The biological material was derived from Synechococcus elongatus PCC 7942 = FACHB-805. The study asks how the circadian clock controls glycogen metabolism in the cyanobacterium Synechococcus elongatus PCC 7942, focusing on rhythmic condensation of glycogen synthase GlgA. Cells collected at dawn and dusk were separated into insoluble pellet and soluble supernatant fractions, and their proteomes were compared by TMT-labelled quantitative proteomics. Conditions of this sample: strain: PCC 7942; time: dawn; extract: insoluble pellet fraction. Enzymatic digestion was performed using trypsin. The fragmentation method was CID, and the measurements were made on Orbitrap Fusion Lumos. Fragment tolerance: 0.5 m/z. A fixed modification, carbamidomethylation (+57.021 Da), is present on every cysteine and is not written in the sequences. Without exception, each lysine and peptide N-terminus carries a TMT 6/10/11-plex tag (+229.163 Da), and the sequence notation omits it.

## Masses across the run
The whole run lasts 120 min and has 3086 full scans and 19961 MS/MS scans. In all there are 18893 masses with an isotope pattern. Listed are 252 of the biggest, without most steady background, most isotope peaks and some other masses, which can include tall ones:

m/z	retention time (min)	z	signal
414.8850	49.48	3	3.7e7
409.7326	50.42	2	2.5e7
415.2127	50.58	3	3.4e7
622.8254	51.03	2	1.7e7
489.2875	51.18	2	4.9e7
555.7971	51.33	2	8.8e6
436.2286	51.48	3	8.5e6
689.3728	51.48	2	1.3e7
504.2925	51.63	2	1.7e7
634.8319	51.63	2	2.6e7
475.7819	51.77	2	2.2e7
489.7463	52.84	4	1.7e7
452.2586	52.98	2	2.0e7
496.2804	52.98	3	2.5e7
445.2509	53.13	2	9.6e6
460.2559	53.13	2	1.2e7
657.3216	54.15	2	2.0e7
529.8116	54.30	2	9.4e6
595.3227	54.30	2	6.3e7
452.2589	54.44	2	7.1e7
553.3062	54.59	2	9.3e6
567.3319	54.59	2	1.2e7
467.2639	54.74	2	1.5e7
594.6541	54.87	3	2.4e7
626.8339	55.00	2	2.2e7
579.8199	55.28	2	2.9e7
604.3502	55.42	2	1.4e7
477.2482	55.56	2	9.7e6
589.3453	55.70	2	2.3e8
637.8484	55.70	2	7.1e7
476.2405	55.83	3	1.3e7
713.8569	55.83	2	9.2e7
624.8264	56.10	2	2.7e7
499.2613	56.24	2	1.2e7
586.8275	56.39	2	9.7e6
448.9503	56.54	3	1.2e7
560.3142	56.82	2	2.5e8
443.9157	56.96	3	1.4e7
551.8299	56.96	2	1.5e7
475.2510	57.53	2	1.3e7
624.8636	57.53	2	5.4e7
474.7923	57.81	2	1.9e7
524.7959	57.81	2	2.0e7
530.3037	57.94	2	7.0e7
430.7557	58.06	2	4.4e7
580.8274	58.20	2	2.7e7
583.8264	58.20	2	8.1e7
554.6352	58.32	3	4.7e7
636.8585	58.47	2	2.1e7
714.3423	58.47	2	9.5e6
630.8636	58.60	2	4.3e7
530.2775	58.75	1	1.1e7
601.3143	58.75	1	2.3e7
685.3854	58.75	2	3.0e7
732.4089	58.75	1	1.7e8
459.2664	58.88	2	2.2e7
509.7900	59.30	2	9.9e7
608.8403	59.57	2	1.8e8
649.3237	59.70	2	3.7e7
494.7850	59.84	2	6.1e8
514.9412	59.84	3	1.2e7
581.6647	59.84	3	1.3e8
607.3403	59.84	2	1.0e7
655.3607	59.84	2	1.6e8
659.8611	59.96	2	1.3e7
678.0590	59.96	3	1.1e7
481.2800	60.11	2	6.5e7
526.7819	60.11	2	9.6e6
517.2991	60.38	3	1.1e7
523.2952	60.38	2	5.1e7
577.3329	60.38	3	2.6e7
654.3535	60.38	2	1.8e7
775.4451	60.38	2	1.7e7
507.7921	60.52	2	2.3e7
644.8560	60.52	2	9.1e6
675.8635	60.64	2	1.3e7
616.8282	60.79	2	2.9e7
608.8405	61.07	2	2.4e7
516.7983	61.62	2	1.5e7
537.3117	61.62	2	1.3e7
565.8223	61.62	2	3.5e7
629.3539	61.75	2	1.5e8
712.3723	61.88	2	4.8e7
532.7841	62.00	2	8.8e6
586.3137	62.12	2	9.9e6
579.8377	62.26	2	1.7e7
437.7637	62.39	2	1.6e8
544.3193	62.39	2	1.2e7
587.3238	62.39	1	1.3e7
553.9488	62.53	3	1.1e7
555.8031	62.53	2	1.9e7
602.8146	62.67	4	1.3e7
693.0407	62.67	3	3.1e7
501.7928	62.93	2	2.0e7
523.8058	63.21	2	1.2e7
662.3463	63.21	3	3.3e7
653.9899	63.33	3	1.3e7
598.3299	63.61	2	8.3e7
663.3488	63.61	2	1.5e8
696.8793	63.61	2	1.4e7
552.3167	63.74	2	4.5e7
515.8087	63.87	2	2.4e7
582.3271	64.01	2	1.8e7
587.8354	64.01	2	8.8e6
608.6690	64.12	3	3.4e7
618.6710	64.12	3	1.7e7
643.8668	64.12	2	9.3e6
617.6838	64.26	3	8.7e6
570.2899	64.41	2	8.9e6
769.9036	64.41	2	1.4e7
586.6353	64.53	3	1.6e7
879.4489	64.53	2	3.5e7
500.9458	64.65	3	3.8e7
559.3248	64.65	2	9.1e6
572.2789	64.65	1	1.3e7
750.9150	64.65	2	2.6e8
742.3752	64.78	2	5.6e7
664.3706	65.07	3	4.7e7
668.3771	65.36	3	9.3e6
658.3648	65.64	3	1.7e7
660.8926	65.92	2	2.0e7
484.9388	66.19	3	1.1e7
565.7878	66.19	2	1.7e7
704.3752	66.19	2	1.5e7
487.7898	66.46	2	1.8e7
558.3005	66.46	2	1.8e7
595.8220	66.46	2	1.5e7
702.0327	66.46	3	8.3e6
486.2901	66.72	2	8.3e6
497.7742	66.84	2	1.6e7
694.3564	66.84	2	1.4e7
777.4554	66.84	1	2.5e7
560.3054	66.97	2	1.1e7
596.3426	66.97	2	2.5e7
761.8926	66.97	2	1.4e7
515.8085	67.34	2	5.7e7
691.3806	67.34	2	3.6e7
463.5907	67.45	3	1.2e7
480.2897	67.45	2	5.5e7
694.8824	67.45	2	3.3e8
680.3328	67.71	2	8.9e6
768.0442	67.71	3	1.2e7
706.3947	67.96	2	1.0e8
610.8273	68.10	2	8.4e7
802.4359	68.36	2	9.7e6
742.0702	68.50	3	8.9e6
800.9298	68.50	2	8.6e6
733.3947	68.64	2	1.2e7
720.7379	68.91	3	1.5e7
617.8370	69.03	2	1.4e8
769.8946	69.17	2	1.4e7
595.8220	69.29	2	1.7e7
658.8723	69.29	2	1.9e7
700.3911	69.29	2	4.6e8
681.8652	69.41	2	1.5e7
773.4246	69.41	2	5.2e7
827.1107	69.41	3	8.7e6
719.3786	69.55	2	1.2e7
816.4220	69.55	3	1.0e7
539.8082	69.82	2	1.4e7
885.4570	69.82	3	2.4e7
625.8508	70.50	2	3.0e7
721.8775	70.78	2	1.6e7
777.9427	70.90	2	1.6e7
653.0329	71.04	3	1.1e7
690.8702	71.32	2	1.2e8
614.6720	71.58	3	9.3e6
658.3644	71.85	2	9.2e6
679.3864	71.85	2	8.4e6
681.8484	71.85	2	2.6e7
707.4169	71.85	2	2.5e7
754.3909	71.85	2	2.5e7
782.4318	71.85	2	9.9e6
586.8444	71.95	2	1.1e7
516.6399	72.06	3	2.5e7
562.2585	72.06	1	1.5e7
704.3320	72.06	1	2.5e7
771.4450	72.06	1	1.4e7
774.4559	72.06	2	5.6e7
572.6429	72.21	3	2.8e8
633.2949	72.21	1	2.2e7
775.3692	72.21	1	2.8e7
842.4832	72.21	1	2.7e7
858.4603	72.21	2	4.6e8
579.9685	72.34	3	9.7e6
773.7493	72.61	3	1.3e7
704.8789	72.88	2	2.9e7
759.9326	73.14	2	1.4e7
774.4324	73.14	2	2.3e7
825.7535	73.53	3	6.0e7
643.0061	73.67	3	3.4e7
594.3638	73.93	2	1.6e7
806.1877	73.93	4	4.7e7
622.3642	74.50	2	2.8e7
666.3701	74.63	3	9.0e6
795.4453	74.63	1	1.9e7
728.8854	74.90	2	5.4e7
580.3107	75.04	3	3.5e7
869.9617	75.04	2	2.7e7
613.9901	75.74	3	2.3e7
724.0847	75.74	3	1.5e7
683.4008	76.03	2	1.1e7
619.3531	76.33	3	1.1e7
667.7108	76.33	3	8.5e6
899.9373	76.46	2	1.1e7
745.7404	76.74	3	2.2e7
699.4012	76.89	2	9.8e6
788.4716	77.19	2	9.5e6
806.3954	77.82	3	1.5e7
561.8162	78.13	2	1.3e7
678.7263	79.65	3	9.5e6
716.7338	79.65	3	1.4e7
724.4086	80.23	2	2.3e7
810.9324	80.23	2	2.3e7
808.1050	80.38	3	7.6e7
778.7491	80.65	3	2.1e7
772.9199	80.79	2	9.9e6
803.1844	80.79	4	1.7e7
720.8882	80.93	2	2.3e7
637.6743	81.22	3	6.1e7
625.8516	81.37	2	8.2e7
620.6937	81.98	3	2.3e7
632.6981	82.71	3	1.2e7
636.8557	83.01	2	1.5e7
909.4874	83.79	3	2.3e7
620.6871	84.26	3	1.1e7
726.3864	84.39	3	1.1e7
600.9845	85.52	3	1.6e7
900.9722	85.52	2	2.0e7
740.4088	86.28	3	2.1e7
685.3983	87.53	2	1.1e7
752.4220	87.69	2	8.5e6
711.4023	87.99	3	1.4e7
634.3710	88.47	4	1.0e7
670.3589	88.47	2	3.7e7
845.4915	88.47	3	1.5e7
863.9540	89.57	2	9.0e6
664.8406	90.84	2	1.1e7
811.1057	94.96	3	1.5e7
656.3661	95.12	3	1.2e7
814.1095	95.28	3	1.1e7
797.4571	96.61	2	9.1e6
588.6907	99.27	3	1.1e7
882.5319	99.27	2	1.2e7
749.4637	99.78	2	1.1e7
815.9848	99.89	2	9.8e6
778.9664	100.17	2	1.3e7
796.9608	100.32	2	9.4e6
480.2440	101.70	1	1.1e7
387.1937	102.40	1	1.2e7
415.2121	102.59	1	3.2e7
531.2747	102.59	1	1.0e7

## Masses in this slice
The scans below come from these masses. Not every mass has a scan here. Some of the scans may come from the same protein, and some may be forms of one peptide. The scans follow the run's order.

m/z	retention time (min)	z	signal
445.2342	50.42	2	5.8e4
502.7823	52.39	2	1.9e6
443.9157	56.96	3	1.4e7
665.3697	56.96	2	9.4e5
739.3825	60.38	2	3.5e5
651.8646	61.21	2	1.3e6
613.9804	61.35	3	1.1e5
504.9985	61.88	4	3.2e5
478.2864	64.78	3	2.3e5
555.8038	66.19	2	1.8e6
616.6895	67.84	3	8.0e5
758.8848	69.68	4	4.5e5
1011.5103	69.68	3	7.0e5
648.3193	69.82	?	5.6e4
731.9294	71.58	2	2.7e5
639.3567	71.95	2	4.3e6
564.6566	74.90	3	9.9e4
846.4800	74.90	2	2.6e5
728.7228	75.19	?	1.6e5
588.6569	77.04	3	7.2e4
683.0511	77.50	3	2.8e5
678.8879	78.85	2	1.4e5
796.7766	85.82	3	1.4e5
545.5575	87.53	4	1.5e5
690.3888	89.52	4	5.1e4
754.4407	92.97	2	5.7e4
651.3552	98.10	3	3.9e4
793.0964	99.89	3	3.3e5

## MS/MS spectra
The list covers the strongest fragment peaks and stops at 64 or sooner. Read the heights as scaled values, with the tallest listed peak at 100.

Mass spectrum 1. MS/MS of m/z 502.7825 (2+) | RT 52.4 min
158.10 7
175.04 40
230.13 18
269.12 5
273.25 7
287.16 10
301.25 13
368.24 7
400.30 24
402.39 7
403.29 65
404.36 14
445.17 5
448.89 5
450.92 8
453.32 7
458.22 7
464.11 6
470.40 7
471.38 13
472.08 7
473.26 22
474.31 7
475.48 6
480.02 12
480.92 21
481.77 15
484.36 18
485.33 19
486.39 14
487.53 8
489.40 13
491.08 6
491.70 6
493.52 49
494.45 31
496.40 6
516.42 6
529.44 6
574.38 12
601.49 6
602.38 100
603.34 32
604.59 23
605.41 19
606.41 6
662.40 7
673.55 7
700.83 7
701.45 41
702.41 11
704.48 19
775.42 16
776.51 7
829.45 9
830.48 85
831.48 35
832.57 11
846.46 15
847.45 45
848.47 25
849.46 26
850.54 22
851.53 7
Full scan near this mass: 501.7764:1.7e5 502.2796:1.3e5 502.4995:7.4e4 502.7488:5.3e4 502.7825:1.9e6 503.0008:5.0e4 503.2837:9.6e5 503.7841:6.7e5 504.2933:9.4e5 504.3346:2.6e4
Marked peaks: 175.04 y1, 403.29 y3, 603.34 y5, 704.48 y6, 301.25 b1, 402.39 b2, 473.26 b3, 602.38 b4, 701.45 b5, 830.48 b6, 158.10 y1-NH3, 287.16 y2-NH3, 273.25 a1, 574.38 a4, 493.52 p-H2O++, 404.36 y3 isotope, 474.31 b3 isotope, 702.41 b5 isotope, 831.48 b6 isotope
Ranking: {"ATAEVER": 0.99}
Protein: Ribonuclease II (Synpcc7942_1546, Q31MZ3)

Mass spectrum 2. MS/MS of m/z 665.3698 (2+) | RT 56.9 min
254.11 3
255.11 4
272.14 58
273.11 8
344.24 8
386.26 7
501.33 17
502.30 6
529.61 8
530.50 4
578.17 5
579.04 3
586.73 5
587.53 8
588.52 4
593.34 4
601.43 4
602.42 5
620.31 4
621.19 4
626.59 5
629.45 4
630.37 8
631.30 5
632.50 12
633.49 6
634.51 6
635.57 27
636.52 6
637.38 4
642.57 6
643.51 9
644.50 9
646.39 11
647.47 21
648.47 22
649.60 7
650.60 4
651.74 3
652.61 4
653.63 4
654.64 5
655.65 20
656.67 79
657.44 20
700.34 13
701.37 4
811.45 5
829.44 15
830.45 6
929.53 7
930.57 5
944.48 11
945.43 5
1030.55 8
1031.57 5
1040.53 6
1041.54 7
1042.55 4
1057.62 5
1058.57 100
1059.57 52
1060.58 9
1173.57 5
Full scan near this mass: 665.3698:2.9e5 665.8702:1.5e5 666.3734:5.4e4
Marked peaks: 272.14 y2, 601.43 y5, 700.34 y6, 829.44 y7, 944.48 y8, 386.26 b1, 501.33 b2, 630.37 b3, 929.53 b6, 1058.57 b7, 254.11 y2-H2O, 255.11 y2-NH3, 811.45 y7-H2O, 1040.53 b7-H2O, 1041.54 b7-NH3, 602.42 a3, 1030.55 a7, 656.67 p-H2O++, 502.30 b2 isotope, 830.45 y7 isotope, 930.57 b6 isotope, 945.43 y8 isotope, 1042.55 b7-NH3 isotope, 1059.57 b7 isotope
Ranking: {"RDEVSLEPR": 0.99}
Protein: Uracil phosphoribosyltransferase (upp, Q31MH4)

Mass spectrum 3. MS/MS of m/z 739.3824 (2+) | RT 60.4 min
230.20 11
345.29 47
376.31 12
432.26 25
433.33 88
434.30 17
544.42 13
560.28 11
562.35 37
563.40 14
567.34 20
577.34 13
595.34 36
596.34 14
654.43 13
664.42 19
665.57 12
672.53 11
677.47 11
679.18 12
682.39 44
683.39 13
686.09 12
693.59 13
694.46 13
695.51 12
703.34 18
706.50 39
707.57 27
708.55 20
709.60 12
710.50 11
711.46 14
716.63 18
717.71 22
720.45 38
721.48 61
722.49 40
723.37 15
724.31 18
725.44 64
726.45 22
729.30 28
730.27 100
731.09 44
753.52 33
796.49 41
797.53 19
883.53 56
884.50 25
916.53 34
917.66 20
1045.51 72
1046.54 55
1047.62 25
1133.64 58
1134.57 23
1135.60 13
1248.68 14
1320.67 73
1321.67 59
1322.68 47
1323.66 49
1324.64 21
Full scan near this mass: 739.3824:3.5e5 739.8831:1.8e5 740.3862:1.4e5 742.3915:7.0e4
Marked peaks: 376.31 y1, 433.33 y2, 562.35 y3, 725.44 y4, 796.49 y5, 883.53 y6, 1046.54 y7, 1133.64 y8, 345.29 b1, 432.26 b2, 595.34 b3, 682.39 b4, 753.52 b5, 916.53 b6, 1045.51 b7, 544.42 y3-H2O, 577.34 b3-H2O, 664.42 b4-H2O, 567.34 a3, 654.43 a4, 730.27 p-H2O++, 434.30 y2 isotope, 563.40 y3 isotope, 596.34 b3 isotope, 683.39 b4 isotope, 726.45 y4 isotope, 797.53 y5 isotope, 884.50 y6 isotope, 917.66 b6 isotope, 1047.62 y7 isotope, 1134.57 y8 isotope
Ranking: {"DSYSAYQ(+0.98)GK": 0.99}
Protein: thioredoxin-dependent peroxiredoxin (Synpcc7942_2180, Q31L59)

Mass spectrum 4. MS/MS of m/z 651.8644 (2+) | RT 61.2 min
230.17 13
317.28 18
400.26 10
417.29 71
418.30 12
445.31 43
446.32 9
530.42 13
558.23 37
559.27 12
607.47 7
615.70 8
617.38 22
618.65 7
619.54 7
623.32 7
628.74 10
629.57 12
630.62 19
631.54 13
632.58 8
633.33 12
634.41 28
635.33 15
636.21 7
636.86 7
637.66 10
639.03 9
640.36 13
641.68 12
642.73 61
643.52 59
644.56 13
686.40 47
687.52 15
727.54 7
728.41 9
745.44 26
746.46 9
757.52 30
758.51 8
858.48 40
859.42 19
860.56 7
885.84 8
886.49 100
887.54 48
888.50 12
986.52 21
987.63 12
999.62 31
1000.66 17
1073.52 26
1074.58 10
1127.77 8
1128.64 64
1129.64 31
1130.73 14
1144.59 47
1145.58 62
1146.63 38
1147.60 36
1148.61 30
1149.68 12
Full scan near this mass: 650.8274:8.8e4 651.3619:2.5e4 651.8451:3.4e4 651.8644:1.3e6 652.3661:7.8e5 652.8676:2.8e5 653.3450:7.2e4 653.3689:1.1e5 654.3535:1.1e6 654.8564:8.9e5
Marked peaks: 617.38 y5, 745.44 y6, 858.48 y7, 986.52 y8, 317.28 b1, 445.31 b2, 558.23 b3, 686.40 b4, 757.52 b5, 886.49 b6, 999.62 b7, 1128.64 b8, 400.26 y3-NH3, 727.54 y6-H2O, 728.41 y6-NH3, 530.42 a3, 417.29 y3 or a2, 642.73 p-H2O++, 446.32 b2 isotope, 559.27 b3 isotope, 687.52 b4 isotope, 746.46 y6 isotope, 758.51 b5 isotope, 859.42 y7 isotope, 887.54 b6 isotope, 987.63 y8 isotope, 1000.66 b7 isotope, 1129.64 b8 isotope
Ranking: {"SQIQAEIER": 0.99}
Protein: MscS Mechanosensitive ion channel (Synpcc7942_0610, Q8VPU8)

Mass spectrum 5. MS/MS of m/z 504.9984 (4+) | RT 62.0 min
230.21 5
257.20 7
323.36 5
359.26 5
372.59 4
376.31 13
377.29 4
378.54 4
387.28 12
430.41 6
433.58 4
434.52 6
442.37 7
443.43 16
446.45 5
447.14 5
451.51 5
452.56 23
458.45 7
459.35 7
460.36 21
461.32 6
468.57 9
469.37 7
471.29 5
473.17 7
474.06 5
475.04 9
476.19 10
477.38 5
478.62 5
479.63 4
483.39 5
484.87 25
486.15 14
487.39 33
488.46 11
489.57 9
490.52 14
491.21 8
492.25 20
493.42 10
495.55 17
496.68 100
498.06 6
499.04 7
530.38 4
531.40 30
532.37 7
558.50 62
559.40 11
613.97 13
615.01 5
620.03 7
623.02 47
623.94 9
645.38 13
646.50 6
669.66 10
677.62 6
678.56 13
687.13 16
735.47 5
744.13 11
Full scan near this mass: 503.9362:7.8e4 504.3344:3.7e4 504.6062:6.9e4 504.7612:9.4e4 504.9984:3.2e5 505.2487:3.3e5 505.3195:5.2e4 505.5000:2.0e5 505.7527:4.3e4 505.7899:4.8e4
Marked peaks: 459.35 y3, 530.38 y4, 443.43 y7++, 558.50 y9++, 623.02 y10++, 687.13 y11++, 744.13 y12++, 496.68 y12+++, 359.26 b1, 460.36 b2, 531.40 b3, 645.38 b4, 461.32 b2 isotope, 532.37 b3 isotope, 646.50 b4 isotope
Ranking: {"ETANQETEHAFAHFR": 0.99}
Protein: Rubrerythrin (Synpcc7942_1649, Q31MP0)

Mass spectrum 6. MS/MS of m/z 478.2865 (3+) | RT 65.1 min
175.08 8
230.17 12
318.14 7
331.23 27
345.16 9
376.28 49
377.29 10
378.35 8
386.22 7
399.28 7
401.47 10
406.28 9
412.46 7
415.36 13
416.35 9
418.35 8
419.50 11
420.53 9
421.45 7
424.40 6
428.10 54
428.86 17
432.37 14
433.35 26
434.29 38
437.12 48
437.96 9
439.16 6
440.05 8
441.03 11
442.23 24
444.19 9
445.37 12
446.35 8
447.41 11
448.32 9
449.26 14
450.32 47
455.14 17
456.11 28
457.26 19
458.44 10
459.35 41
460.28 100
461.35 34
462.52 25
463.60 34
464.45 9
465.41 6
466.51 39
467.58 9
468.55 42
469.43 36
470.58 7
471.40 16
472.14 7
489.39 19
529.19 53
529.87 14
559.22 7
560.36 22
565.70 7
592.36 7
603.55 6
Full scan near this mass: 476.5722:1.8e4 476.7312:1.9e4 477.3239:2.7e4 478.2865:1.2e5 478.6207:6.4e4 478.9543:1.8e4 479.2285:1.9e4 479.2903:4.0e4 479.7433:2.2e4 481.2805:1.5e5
Marked peaks: 376.28 y1, 489.39 y2, 560.36 y3, 437.12 b6++, 529.19 b8++, 471.40 y2-H2O, 377.29 y1 isotope
Ranking: {"LDDQTAALK": 0.90}
Protein: Ribosome biogenesis GTPase A (Synpcc7942_1114, Q31P75)

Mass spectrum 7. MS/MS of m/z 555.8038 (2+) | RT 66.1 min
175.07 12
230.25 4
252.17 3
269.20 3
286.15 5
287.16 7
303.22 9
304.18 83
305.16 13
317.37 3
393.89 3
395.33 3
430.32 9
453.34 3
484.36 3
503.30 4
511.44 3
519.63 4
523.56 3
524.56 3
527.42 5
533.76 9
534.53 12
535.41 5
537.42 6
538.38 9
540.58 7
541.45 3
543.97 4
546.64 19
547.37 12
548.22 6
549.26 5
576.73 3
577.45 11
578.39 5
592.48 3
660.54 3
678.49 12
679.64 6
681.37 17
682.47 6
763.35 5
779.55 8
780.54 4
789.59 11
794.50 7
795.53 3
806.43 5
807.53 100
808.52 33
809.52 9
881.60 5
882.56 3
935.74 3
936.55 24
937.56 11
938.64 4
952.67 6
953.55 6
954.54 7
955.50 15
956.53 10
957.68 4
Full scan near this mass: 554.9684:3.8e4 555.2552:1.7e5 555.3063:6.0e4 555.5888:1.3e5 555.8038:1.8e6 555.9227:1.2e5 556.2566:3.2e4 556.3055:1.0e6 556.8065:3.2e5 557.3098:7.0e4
Marked peaks: 175.07 y1, 304.18 y2, 681.37 y5, 794.50 y6, 317.37 b1, 430.32 b2, 577.45 b3, 678.49 b4, 807.53 b5, 936.55 b6, 286.15 y2-H2O, 287.16 y2-NH3, 660.54 b4-H2O, 779.55 a5, 546.64 p-H2O++, 578.39 b3 isotope, 679.64 b4 isotope, 682.47 y5 isotope, 795.53 y6 isotope, 808.52 b5 isotope, 937.56 b6 isotope
Ranking: {"SLFTEER": 0.99}
Protein: Bicarbonate transport system permease protein CmpB (cmpB, Q55106)

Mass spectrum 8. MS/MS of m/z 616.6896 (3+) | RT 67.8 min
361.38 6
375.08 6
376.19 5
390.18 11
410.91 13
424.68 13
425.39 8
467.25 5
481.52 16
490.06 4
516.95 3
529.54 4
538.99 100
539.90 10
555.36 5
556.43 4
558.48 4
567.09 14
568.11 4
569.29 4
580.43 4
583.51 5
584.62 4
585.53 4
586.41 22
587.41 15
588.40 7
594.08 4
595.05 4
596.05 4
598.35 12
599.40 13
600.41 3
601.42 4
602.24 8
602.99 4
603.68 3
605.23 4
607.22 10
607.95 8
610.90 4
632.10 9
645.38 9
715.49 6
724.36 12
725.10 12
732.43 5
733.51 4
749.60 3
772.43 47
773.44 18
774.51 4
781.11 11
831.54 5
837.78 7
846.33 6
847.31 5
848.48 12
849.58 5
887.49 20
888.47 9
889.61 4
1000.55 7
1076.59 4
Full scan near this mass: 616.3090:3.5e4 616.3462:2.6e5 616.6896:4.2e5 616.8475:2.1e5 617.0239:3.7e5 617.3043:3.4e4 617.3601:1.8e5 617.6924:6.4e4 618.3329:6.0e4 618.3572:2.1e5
Marked peaks: 772.43 y7, 887.49 y8, 1000.55 y9, 749.60 b4, 848.48 b5, 424.68 b5++, 481.52 b6++, 1076.59 b7, 538.99 b7++, 724.36 b11++, 781.11 b12++, 831.54 b5-NH3, 586.41 y5 or b3, 632.10 y11++ or b9++, 773.44 y7 isotope, 849.58 b5 isotope, 888.47 y8 isotope
Ranking: {"RVTYVIDGEGQIIR": 0.99}
Protein: thioredoxin-dependent peroxiredoxin (Synpcc7942_2180, Q31L59)

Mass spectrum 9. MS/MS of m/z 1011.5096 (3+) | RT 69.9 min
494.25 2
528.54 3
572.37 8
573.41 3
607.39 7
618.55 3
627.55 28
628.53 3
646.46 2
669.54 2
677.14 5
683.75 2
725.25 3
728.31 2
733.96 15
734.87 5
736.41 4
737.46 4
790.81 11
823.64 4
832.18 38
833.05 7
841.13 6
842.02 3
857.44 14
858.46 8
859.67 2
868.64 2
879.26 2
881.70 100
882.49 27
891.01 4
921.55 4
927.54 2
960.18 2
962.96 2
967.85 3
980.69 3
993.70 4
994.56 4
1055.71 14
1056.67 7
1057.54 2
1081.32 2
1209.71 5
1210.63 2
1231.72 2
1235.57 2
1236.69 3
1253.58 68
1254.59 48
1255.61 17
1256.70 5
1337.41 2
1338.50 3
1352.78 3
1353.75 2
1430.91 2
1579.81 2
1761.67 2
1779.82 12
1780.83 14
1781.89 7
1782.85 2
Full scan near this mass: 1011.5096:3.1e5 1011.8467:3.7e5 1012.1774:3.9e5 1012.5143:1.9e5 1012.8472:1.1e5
Marked peaks: 572.37 y5, 857.44 y8, 1055.71 y10, 528.54 y10++, 1253.58 y12, 627.55 y12++, 1352.78 y13, 677.14 y13++, 607.39 b3, 736.41 b4, 921.55 b6, 1209.71 b8, 733.96 b10++, 1579.81 b11, 790.81 b11++, 841.13 b12++, 1779.82 b13, 1236.69 y12-NH3, 832.18 b12-H2O++, 881.70 b13-H2O++, 980.69 b15-H2O++, 573.41 y5 isotope, 858.46 y8 isotope, 1210.63 b8 isotope, 1254.59 y12 isotope, 1353.75 y13 isotope, 1780.83 b13 isotope
Ranking: {"YTIEGQCQQELTVPTPTPSTPSNVR": 0.99}
Protein: Xylose repressor (Synpcc7942_2111, Q31LC8)

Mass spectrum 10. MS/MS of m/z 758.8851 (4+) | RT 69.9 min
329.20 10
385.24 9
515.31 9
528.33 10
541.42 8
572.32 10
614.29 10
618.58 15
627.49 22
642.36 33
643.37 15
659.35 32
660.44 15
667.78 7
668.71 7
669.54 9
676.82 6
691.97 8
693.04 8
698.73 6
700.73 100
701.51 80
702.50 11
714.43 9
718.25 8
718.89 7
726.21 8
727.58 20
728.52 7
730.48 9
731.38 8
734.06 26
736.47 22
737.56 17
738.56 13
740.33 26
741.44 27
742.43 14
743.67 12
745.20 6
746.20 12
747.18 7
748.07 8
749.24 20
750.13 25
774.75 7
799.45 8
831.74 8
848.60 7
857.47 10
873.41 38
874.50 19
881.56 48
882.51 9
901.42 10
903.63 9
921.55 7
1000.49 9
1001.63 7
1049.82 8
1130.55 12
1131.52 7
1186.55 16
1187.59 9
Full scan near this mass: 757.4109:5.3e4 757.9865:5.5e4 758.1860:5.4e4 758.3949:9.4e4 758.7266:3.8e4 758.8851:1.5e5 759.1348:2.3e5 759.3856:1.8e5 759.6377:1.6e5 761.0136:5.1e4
The same neutral mass as scan 9, in a different charge state and at about the same time. Recurring here: scan 9's b4, b6, y5, y8, y10++, y12++ and y13++.
Marked peaks: 572.32 y5, 857.47 y8, 528.33 y10++, 627.49 y12++, 676.82 y13++, 727.58 y14++, 848.60 y16++, 736.47 b4, 921.55 b6, 667.78 y13-H2O++, 881.56 b13-H2O++
Ranking: {"YTIEGQCQQELTVPTPTPSTPSNVR": 0.90}
Protein: Xylose repressor (Synpcc7942_2111, Q31LC8)

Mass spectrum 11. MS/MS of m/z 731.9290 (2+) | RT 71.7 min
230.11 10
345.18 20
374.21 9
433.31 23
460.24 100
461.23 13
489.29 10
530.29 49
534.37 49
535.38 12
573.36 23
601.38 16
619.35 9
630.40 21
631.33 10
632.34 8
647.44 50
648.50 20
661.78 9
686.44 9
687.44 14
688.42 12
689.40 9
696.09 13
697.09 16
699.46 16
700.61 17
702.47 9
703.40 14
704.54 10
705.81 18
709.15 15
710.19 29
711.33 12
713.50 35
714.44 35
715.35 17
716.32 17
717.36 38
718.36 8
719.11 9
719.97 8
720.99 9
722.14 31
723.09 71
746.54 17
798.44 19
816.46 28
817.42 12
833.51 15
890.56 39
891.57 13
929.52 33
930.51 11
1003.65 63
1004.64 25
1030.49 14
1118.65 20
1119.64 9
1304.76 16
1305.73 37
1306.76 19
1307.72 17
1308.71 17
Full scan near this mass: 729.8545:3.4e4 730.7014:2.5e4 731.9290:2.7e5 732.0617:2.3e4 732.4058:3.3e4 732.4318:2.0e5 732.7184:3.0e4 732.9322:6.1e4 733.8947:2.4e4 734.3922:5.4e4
Marked peaks: 433.31 y2, 534.37 y3, 647.44 y4, 746.54 y5, 833.51 y6, 890.56 y7, 1003.65 y8, 1118.65 y9, 345.18 b1, 460.24 b2, 573.36 b3, 717.36 b5, 816.46 b6, 929.52 b7, 1030.49 b8, 699.46 b5-H2O, 798.44 b6-H2O, 630.40 b4 or y4-NH3, 723.09 p-H2O++, 461.23 b2 isotope, 535.38 y3 isotope, 648.50 y4 isotope, 718.36 b5 isotope, 817.42 b6 isotope, 891.57 y7 isotope, 930.51 b7 isotope, 1004.64 y8 isotope, 1119.64 y9 isotope
Ranking: {"DDLGSVITGK": 0.99}
Protein: Ribonuclease II (Synpcc7942_1546, Q31MZ3)

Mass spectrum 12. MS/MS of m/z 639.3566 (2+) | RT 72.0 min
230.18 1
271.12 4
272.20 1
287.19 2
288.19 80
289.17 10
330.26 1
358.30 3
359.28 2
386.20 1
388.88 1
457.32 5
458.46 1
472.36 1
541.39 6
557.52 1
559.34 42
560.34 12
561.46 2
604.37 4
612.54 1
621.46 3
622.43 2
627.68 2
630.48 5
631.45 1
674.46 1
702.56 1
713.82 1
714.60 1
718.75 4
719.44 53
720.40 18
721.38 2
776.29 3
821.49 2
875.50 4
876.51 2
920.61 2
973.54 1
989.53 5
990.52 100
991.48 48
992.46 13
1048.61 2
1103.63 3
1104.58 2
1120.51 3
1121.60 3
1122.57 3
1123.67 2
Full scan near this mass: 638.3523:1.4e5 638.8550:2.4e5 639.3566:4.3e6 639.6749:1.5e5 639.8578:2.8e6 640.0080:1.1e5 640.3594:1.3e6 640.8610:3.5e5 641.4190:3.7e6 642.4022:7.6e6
Marked peaks: 288.19 y2, 559.34 y5, 821.49 y7, 358.30 b2, 457.32 b3, 604.37 b4, 719.44 b5, 776.29 b6, 875.50 b7, 990.52 b8, 1103.63 b9, 541.39 y5-H2O, 630.48 p-H2O++, 458.46 b3 isotope, 560.34 y5 isotope, 720.40 b5 isotope, 876.51 b7 isotope, 1104.58 b9 isotope
Ranking: {"GAVFN(+0.98)GVDLR": 0.99}
Protein: Uncharacterized protein SEM0007 (SEM0007, Q8GJN2)

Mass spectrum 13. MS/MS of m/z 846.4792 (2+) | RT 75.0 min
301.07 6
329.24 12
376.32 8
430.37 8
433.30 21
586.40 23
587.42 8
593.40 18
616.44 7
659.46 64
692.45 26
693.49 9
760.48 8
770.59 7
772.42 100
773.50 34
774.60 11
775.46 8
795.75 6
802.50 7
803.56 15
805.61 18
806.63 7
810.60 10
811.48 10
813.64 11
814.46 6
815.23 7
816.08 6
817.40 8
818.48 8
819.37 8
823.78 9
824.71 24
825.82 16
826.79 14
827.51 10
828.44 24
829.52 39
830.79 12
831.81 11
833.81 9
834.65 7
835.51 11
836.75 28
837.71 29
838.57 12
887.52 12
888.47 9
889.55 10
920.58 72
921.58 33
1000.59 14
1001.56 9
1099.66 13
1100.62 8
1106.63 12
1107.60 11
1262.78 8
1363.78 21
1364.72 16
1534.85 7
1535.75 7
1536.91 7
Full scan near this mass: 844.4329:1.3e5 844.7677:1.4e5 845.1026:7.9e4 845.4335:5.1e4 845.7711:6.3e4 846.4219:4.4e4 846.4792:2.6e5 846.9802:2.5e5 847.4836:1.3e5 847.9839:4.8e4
Relative to scan 8, this peptide measures about 156.10 Da lighter. Shared peaks include scan 8's y7, y8 and y9. Shifted by that mass: that scan's b4 to 593.40 (b3 here), b5 to 692.45 (b4 here), b7 to 920.58 (b6 here).
Marked peaks: 586.40 y5, 772.42 y7, 887.52 y8, 1000.59 y9, 1099.66 y10, 1262.78 y11, 1363.78 y12, 329.24 b1, 430.37 b2, 593.40 b3, 692.45 b4, 805.61 b5, 920.58 b6, 1106.63 b8, 837.71 p-H2O++, 587.42 y5 isotope, 693.49 b4 isotope, 773.50 y7 isotope, 806.63 b5 isotope, 888.47 y8 isotope, 921.58 b6 isotope, 1001.56 y9 isotope, 1100.62 y10 isotope, 1364.72 y12 isotope
Ranking: {"VTYVIDGEGQIIR": 0.99}
Protein: thioredoxin-dependent peroxiredoxin (Synpcc7942_2180, Q31L59)

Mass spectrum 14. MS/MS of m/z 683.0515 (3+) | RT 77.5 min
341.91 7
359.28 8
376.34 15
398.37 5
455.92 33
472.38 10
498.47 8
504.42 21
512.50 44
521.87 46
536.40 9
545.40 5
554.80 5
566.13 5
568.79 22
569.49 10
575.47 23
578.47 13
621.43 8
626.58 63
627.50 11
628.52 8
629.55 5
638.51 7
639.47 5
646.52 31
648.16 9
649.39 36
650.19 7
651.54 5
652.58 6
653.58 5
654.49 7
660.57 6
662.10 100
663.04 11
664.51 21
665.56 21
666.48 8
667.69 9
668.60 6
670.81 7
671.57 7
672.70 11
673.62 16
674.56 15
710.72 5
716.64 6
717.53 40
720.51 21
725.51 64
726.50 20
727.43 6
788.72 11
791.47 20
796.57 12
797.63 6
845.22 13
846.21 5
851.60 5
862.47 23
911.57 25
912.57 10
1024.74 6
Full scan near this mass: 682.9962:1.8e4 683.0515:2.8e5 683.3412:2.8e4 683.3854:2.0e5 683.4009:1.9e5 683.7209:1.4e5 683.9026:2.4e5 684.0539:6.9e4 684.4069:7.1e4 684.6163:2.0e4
Marked peaks: 359.28 y3, 472.38 y4, 725.51 y7, 796.57 y8, 911.57 y9, 1024.74 y10, 545.40 b3, 341.91 b4++, 455.92 b6++, 512.50 b7++, 568.79 b8++, 626.58 b9++, 662.10 b10++, 710.72 b11++, 788.72 b13++, 845.22 b14++, 664.51 b4-H2O, 726.50 y7 isotope, 797.63 y8 isotope, 912.57 y9 isotope
Ranking: {"VSEHLDLLDAPGVLPSR": 0.98}
Protein: Ribosome biogenesis GTPase A (Synpcc7942_1114, Q31P75)

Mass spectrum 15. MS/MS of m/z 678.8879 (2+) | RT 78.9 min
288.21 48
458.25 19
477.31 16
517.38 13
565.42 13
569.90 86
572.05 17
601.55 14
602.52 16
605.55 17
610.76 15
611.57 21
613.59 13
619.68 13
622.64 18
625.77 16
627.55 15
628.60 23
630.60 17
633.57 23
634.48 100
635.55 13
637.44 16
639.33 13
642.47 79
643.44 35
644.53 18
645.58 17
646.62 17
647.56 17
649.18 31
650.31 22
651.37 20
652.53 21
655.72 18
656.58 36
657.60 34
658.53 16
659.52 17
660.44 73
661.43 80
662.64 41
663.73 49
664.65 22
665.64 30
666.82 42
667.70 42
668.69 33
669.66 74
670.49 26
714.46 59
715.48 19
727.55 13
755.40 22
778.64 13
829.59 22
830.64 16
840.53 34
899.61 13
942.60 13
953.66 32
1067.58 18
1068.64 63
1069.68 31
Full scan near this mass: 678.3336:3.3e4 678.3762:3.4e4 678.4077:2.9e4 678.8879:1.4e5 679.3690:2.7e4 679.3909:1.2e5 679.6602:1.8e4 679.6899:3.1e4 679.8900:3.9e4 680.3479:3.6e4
Marked peaks: 517.38 y5, 829.59 y8, 656.58 b4, 727.55 b5, 840.53 b6, 953.66 b7, 1067.58 b8, 639.33 b4-NH3, 669.66 p-H2O++
Ranking: {"QAVQALLNAEA": 0.90}
Protein: Homoserine O-acetyltransferase (Synpcc7942_1714, Q31MH5)

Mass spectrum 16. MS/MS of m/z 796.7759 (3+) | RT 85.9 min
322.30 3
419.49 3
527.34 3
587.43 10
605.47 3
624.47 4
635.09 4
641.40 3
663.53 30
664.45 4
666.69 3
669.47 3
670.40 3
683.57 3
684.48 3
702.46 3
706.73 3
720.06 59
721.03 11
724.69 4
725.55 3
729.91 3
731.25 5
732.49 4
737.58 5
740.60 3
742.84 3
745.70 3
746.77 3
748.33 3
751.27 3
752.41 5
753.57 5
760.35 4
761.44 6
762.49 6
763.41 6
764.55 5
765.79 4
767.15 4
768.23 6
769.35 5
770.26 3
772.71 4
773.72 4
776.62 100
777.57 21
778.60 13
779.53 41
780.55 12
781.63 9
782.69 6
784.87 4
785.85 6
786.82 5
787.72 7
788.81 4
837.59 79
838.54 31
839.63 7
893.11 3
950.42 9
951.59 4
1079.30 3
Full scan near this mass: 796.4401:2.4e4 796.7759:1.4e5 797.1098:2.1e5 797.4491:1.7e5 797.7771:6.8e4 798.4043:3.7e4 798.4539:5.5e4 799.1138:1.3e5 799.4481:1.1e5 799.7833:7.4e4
Marked peaks: 837.59 y8, 950.42 y9, 663.53 b9++, 720.06 b10++, 776.62 b11++, 641.40 a3, 838.54 y8 isotope, 951.59 y9 isotope
Ranking: {"IYYDQQDLGLIPAPQLVGR": 0.90}
Protein: ATPase (Synpcc7942_2492, Q31K97)

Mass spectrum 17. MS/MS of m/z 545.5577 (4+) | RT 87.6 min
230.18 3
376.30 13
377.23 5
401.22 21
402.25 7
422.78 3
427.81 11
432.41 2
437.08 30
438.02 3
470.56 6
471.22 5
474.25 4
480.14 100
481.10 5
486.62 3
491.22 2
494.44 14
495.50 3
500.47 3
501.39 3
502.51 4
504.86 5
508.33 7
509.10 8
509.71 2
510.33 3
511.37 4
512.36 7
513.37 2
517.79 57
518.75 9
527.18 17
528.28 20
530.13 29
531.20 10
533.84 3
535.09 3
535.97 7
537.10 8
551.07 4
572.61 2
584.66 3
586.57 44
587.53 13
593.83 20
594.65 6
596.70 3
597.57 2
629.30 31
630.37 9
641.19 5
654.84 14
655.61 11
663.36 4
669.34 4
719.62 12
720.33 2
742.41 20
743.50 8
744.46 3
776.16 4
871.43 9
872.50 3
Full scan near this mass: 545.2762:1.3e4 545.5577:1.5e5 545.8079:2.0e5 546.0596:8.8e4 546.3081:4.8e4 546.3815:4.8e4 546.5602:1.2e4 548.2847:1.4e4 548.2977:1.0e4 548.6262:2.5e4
Marked peaks: 401.22 y3, 629.30 y5, 742.41 y6, 871.43 y7, 504.86 y8++, 494.44 b6++, 586.57 b8++, 719.62 b10++, 480.14 b10+++, 517.79 b11+++, 593.83 b13+++, 530.13 y4 or b7++, 402.25 y3 isotope, 630.37 y5 isotope, 743.50 y6 isotope
Ranking: {"LRPLYDALHELVEPER": 0.99}
Protein: PhoH-like protein (Synpcc7942_1775, Q31MB4)

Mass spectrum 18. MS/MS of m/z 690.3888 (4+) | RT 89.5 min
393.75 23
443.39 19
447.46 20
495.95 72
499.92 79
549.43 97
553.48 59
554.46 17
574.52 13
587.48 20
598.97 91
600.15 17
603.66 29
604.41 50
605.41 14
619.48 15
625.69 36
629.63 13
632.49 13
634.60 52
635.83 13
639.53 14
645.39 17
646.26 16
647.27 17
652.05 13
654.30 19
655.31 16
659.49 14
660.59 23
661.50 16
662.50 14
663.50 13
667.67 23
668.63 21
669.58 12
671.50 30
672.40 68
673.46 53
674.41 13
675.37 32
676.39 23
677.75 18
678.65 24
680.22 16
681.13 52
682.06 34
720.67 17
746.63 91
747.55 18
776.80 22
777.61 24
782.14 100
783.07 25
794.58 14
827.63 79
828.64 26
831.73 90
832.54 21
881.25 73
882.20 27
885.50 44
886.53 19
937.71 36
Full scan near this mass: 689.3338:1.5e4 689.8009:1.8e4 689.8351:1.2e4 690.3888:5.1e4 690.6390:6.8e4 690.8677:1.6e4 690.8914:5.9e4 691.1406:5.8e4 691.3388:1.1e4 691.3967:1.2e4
Marked peaks: 495.95 y9++, 553.48 y10++, 660.59 y12++, 746.63 y14++, 782.14 y15++, 831.73 y16++, 881.25 y17++, 937.71 y18++, 625.69 y18+++, 885.50 b7, 720.67 b13++, 827.63 b15++, 886.53 b7 isotope
Ranking: {"AATTDPVIVVADGITDPHNLGAIIR": 0.90}
Protein: RNA methyltransferase TrmH, group 3 (Synpcc7942_2119, Q31LC0)

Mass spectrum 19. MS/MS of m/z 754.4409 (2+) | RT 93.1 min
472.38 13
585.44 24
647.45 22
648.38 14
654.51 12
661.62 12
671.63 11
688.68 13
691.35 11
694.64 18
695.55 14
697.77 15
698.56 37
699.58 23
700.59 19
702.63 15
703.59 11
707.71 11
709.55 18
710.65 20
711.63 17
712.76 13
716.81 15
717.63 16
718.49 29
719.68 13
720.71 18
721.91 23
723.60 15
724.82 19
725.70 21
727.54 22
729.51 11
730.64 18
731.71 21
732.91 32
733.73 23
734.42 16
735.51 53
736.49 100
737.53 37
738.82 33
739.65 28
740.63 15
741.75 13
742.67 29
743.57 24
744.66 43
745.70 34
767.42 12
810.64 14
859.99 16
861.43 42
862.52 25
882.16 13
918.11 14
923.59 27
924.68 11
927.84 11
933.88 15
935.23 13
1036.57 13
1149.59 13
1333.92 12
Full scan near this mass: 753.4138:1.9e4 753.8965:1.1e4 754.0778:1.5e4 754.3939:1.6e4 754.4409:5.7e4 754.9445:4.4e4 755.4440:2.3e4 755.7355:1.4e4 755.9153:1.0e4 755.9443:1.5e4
Marked peaks: 647.45 y5, 923.59 y7, 1036.57 y8, 472.38 b2, 585.44 b3, 698.56 b4, 1333.92 b9, 924.68 y7 isotope
Ranking: {"ELLLYPFLDR": 0.90}
Protein: Bicarbonate transport system permease protein CmpB (cmpB, Q55106)

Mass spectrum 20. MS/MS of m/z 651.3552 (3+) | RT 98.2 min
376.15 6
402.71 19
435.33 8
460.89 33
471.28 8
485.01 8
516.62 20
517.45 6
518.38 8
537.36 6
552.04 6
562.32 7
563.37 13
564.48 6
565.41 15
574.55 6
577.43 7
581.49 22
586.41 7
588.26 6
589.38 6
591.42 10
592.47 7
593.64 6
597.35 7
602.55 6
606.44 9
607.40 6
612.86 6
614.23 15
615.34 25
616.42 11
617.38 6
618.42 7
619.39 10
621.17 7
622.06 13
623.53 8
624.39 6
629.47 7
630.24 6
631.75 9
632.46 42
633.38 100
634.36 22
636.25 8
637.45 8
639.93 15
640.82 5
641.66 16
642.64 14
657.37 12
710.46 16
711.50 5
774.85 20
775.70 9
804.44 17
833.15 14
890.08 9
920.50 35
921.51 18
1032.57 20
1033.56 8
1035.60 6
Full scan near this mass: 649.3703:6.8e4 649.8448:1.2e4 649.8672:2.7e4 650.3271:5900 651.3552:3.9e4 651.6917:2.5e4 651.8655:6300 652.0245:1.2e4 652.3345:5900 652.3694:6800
Marked peaks: 435.33 y3, 563.37 y4, 710.46 y5, 920.50 y7, 460.89 y7++, 1035.60 y8, 518.38 y8++, 471.28 b2, 586.41 b3, 657.37 b4, 804.44 b5, 1032.57 b7, 565.41 b8++, 622.06 b9++, 833.15 b12++, 612.86 b9-H2O++, 564.48 y4 isotope, 711.50 y5 isotope, 921.51 y7 isotope, 1033.56 b7 isotope
Ranking: {"QLN(+0.98)AM(+15.99)LDPLFQFLR": 0.90, "Q(+0.98)LNAM(+15.99)LDPLFQFLR": 0.05}
Protein: Bicarbonate transport system permease protein CmpB (cmpB, Q55106)

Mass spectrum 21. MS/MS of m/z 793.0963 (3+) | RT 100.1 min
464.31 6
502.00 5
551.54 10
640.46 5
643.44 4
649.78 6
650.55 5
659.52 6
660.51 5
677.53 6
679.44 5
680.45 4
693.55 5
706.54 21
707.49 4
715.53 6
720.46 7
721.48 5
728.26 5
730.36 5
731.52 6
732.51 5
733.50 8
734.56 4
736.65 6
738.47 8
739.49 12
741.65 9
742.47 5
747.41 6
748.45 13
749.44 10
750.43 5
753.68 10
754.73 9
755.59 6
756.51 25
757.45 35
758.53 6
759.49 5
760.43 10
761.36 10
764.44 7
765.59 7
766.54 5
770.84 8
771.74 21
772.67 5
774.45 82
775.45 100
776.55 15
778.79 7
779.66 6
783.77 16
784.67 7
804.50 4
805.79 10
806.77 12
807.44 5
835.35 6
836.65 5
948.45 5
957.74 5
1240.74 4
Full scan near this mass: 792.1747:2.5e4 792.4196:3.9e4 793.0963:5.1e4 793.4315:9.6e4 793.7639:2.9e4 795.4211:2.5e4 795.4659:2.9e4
Marked peaks: 464.31 y3, 835.35 y6, 948.45 y7, 733.50 b5, 551.54 b9++, 706.54 b12-H2O++ or y5, 734.56 b5 isotope
Ranking: {"TFLAAVVAVQSLLENQCER": 0.90}
Protein: PhoH-like protein (Synpcc7942_1775, Q31MB4)

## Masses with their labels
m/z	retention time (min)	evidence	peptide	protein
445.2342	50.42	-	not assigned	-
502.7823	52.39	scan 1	ATAEVER	Ribonuclease II (Q31MZ3)
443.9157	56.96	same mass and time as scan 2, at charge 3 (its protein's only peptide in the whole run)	RDEVSLEPR	upp (rests on one peptide)
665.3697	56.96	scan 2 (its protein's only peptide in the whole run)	RDEVSLEPR	upp (rests on one peptide)
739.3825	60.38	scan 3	DSYSAYQ(+0.98)GK	thioredoxin-dependent peroxiredoxin (Q31L59)
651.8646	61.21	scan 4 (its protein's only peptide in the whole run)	SQIQAEIER	MscS Mechanosensitive ion channel (Q8VPU8) (rests on one peptide)
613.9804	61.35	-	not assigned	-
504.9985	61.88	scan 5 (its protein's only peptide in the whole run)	ETANQETEHAFAHFR	Rubrerythrin (Q31MP0) (rests on one peptide)
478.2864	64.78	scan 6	LDDQTAALK	Ribosome biogenesis GTPase A (Q31P75)
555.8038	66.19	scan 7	SLFTEER	cmpB
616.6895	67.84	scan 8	RVTYVIDGEGQIIR	thioredoxin-dependent peroxiredoxin (Q31L59)
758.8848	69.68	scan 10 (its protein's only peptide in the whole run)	YTIEGQCQQELTVPTPTPSTPSNVR	Xylose repressor (Q31LC8) (rests on one peptide)
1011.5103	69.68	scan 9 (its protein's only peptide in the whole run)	YTIEGQCQQELTVPTPTPSTPSNVR	Xylose repressor (Q31LC8) (rests on one peptide)
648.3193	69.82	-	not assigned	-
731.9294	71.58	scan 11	DDLGSVITGK	Ribonuclease II (Q31MZ3)
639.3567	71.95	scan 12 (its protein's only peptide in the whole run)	GAVFN(+0.98)GVDLR	Uncharacterized protein SEM0007 (Q8GJN2) (rests on one peptide)
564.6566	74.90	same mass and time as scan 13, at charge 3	VTYVIDGEGQIIR	thioredoxin-dependent peroxiredoxin (Q31L59)
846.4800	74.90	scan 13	VTYVIDGEGQIIR	thioredoxin-dependent peroxiredoxin (Q31L59)
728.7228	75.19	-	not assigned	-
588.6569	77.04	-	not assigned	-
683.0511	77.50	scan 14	VSEHLDLLDAPGVLPSR	Ribosome biogenesis GTPase A (Q31P75)
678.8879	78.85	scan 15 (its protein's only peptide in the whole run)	QAVQALLNAEA	Homoserine O-acetyltransferase (Q31MH5) (rests on one peptide)
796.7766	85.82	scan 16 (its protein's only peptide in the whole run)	IYYDQQDLGLIPAPQLVGR	ATPase (Q31K97) (rests on one peptide)
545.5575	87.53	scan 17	LRPLYDALHELVEPER	PhoH-like protein (Q31MB4)
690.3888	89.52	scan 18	AATTDPVIVVADGITDPHNLGAIIR	RNA methyltransferase TrmH, group 3 (Q31LC0)
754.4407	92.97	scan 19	ELLLYPFLDR	cmpB
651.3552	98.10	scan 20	QLN(+0.98)AM(+15.99)LDPLFQFLR (site uncertain)	cmpB
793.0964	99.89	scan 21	TFLAAVVAVQSLLENQCER	PhoH-like protein (Q31MB4)

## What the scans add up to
- Scans 1 and 11: 2 peptides of Ribonuclease II (Synpcc7942_1546, Q31MZ3). These scans cover residues 168-177 and 305-311 of its 465 residues.
- Scans 3, 8 and 13: 3 peptides of thioredoxin-dependent peroxiredoxin (Synpcc7942_2180, Q31L59). These scans cover residues 54-62 and 112-125 of its 145 residues.
- Scans 6 and 14: 2 peptides of Ribosome biogenesis GTPase A (Synpcc7942_1114, Q31P75). These scans cover residues 166-191 of its 287 residues.
- Scans 7, 19 and 20: 3 peptides of Bicarbonate transport system permease protein CmpB (cmpB, Q55106). These scans cover residues 57-63, 66-75 and 116-129 of its 278 residues.
- Scans 17 and 21: 2 peptides of PhoH-like protein (Synpcc7942_1775, Q31MB4). These scans cover residues 140-158 and 187-202 of its 321 residues.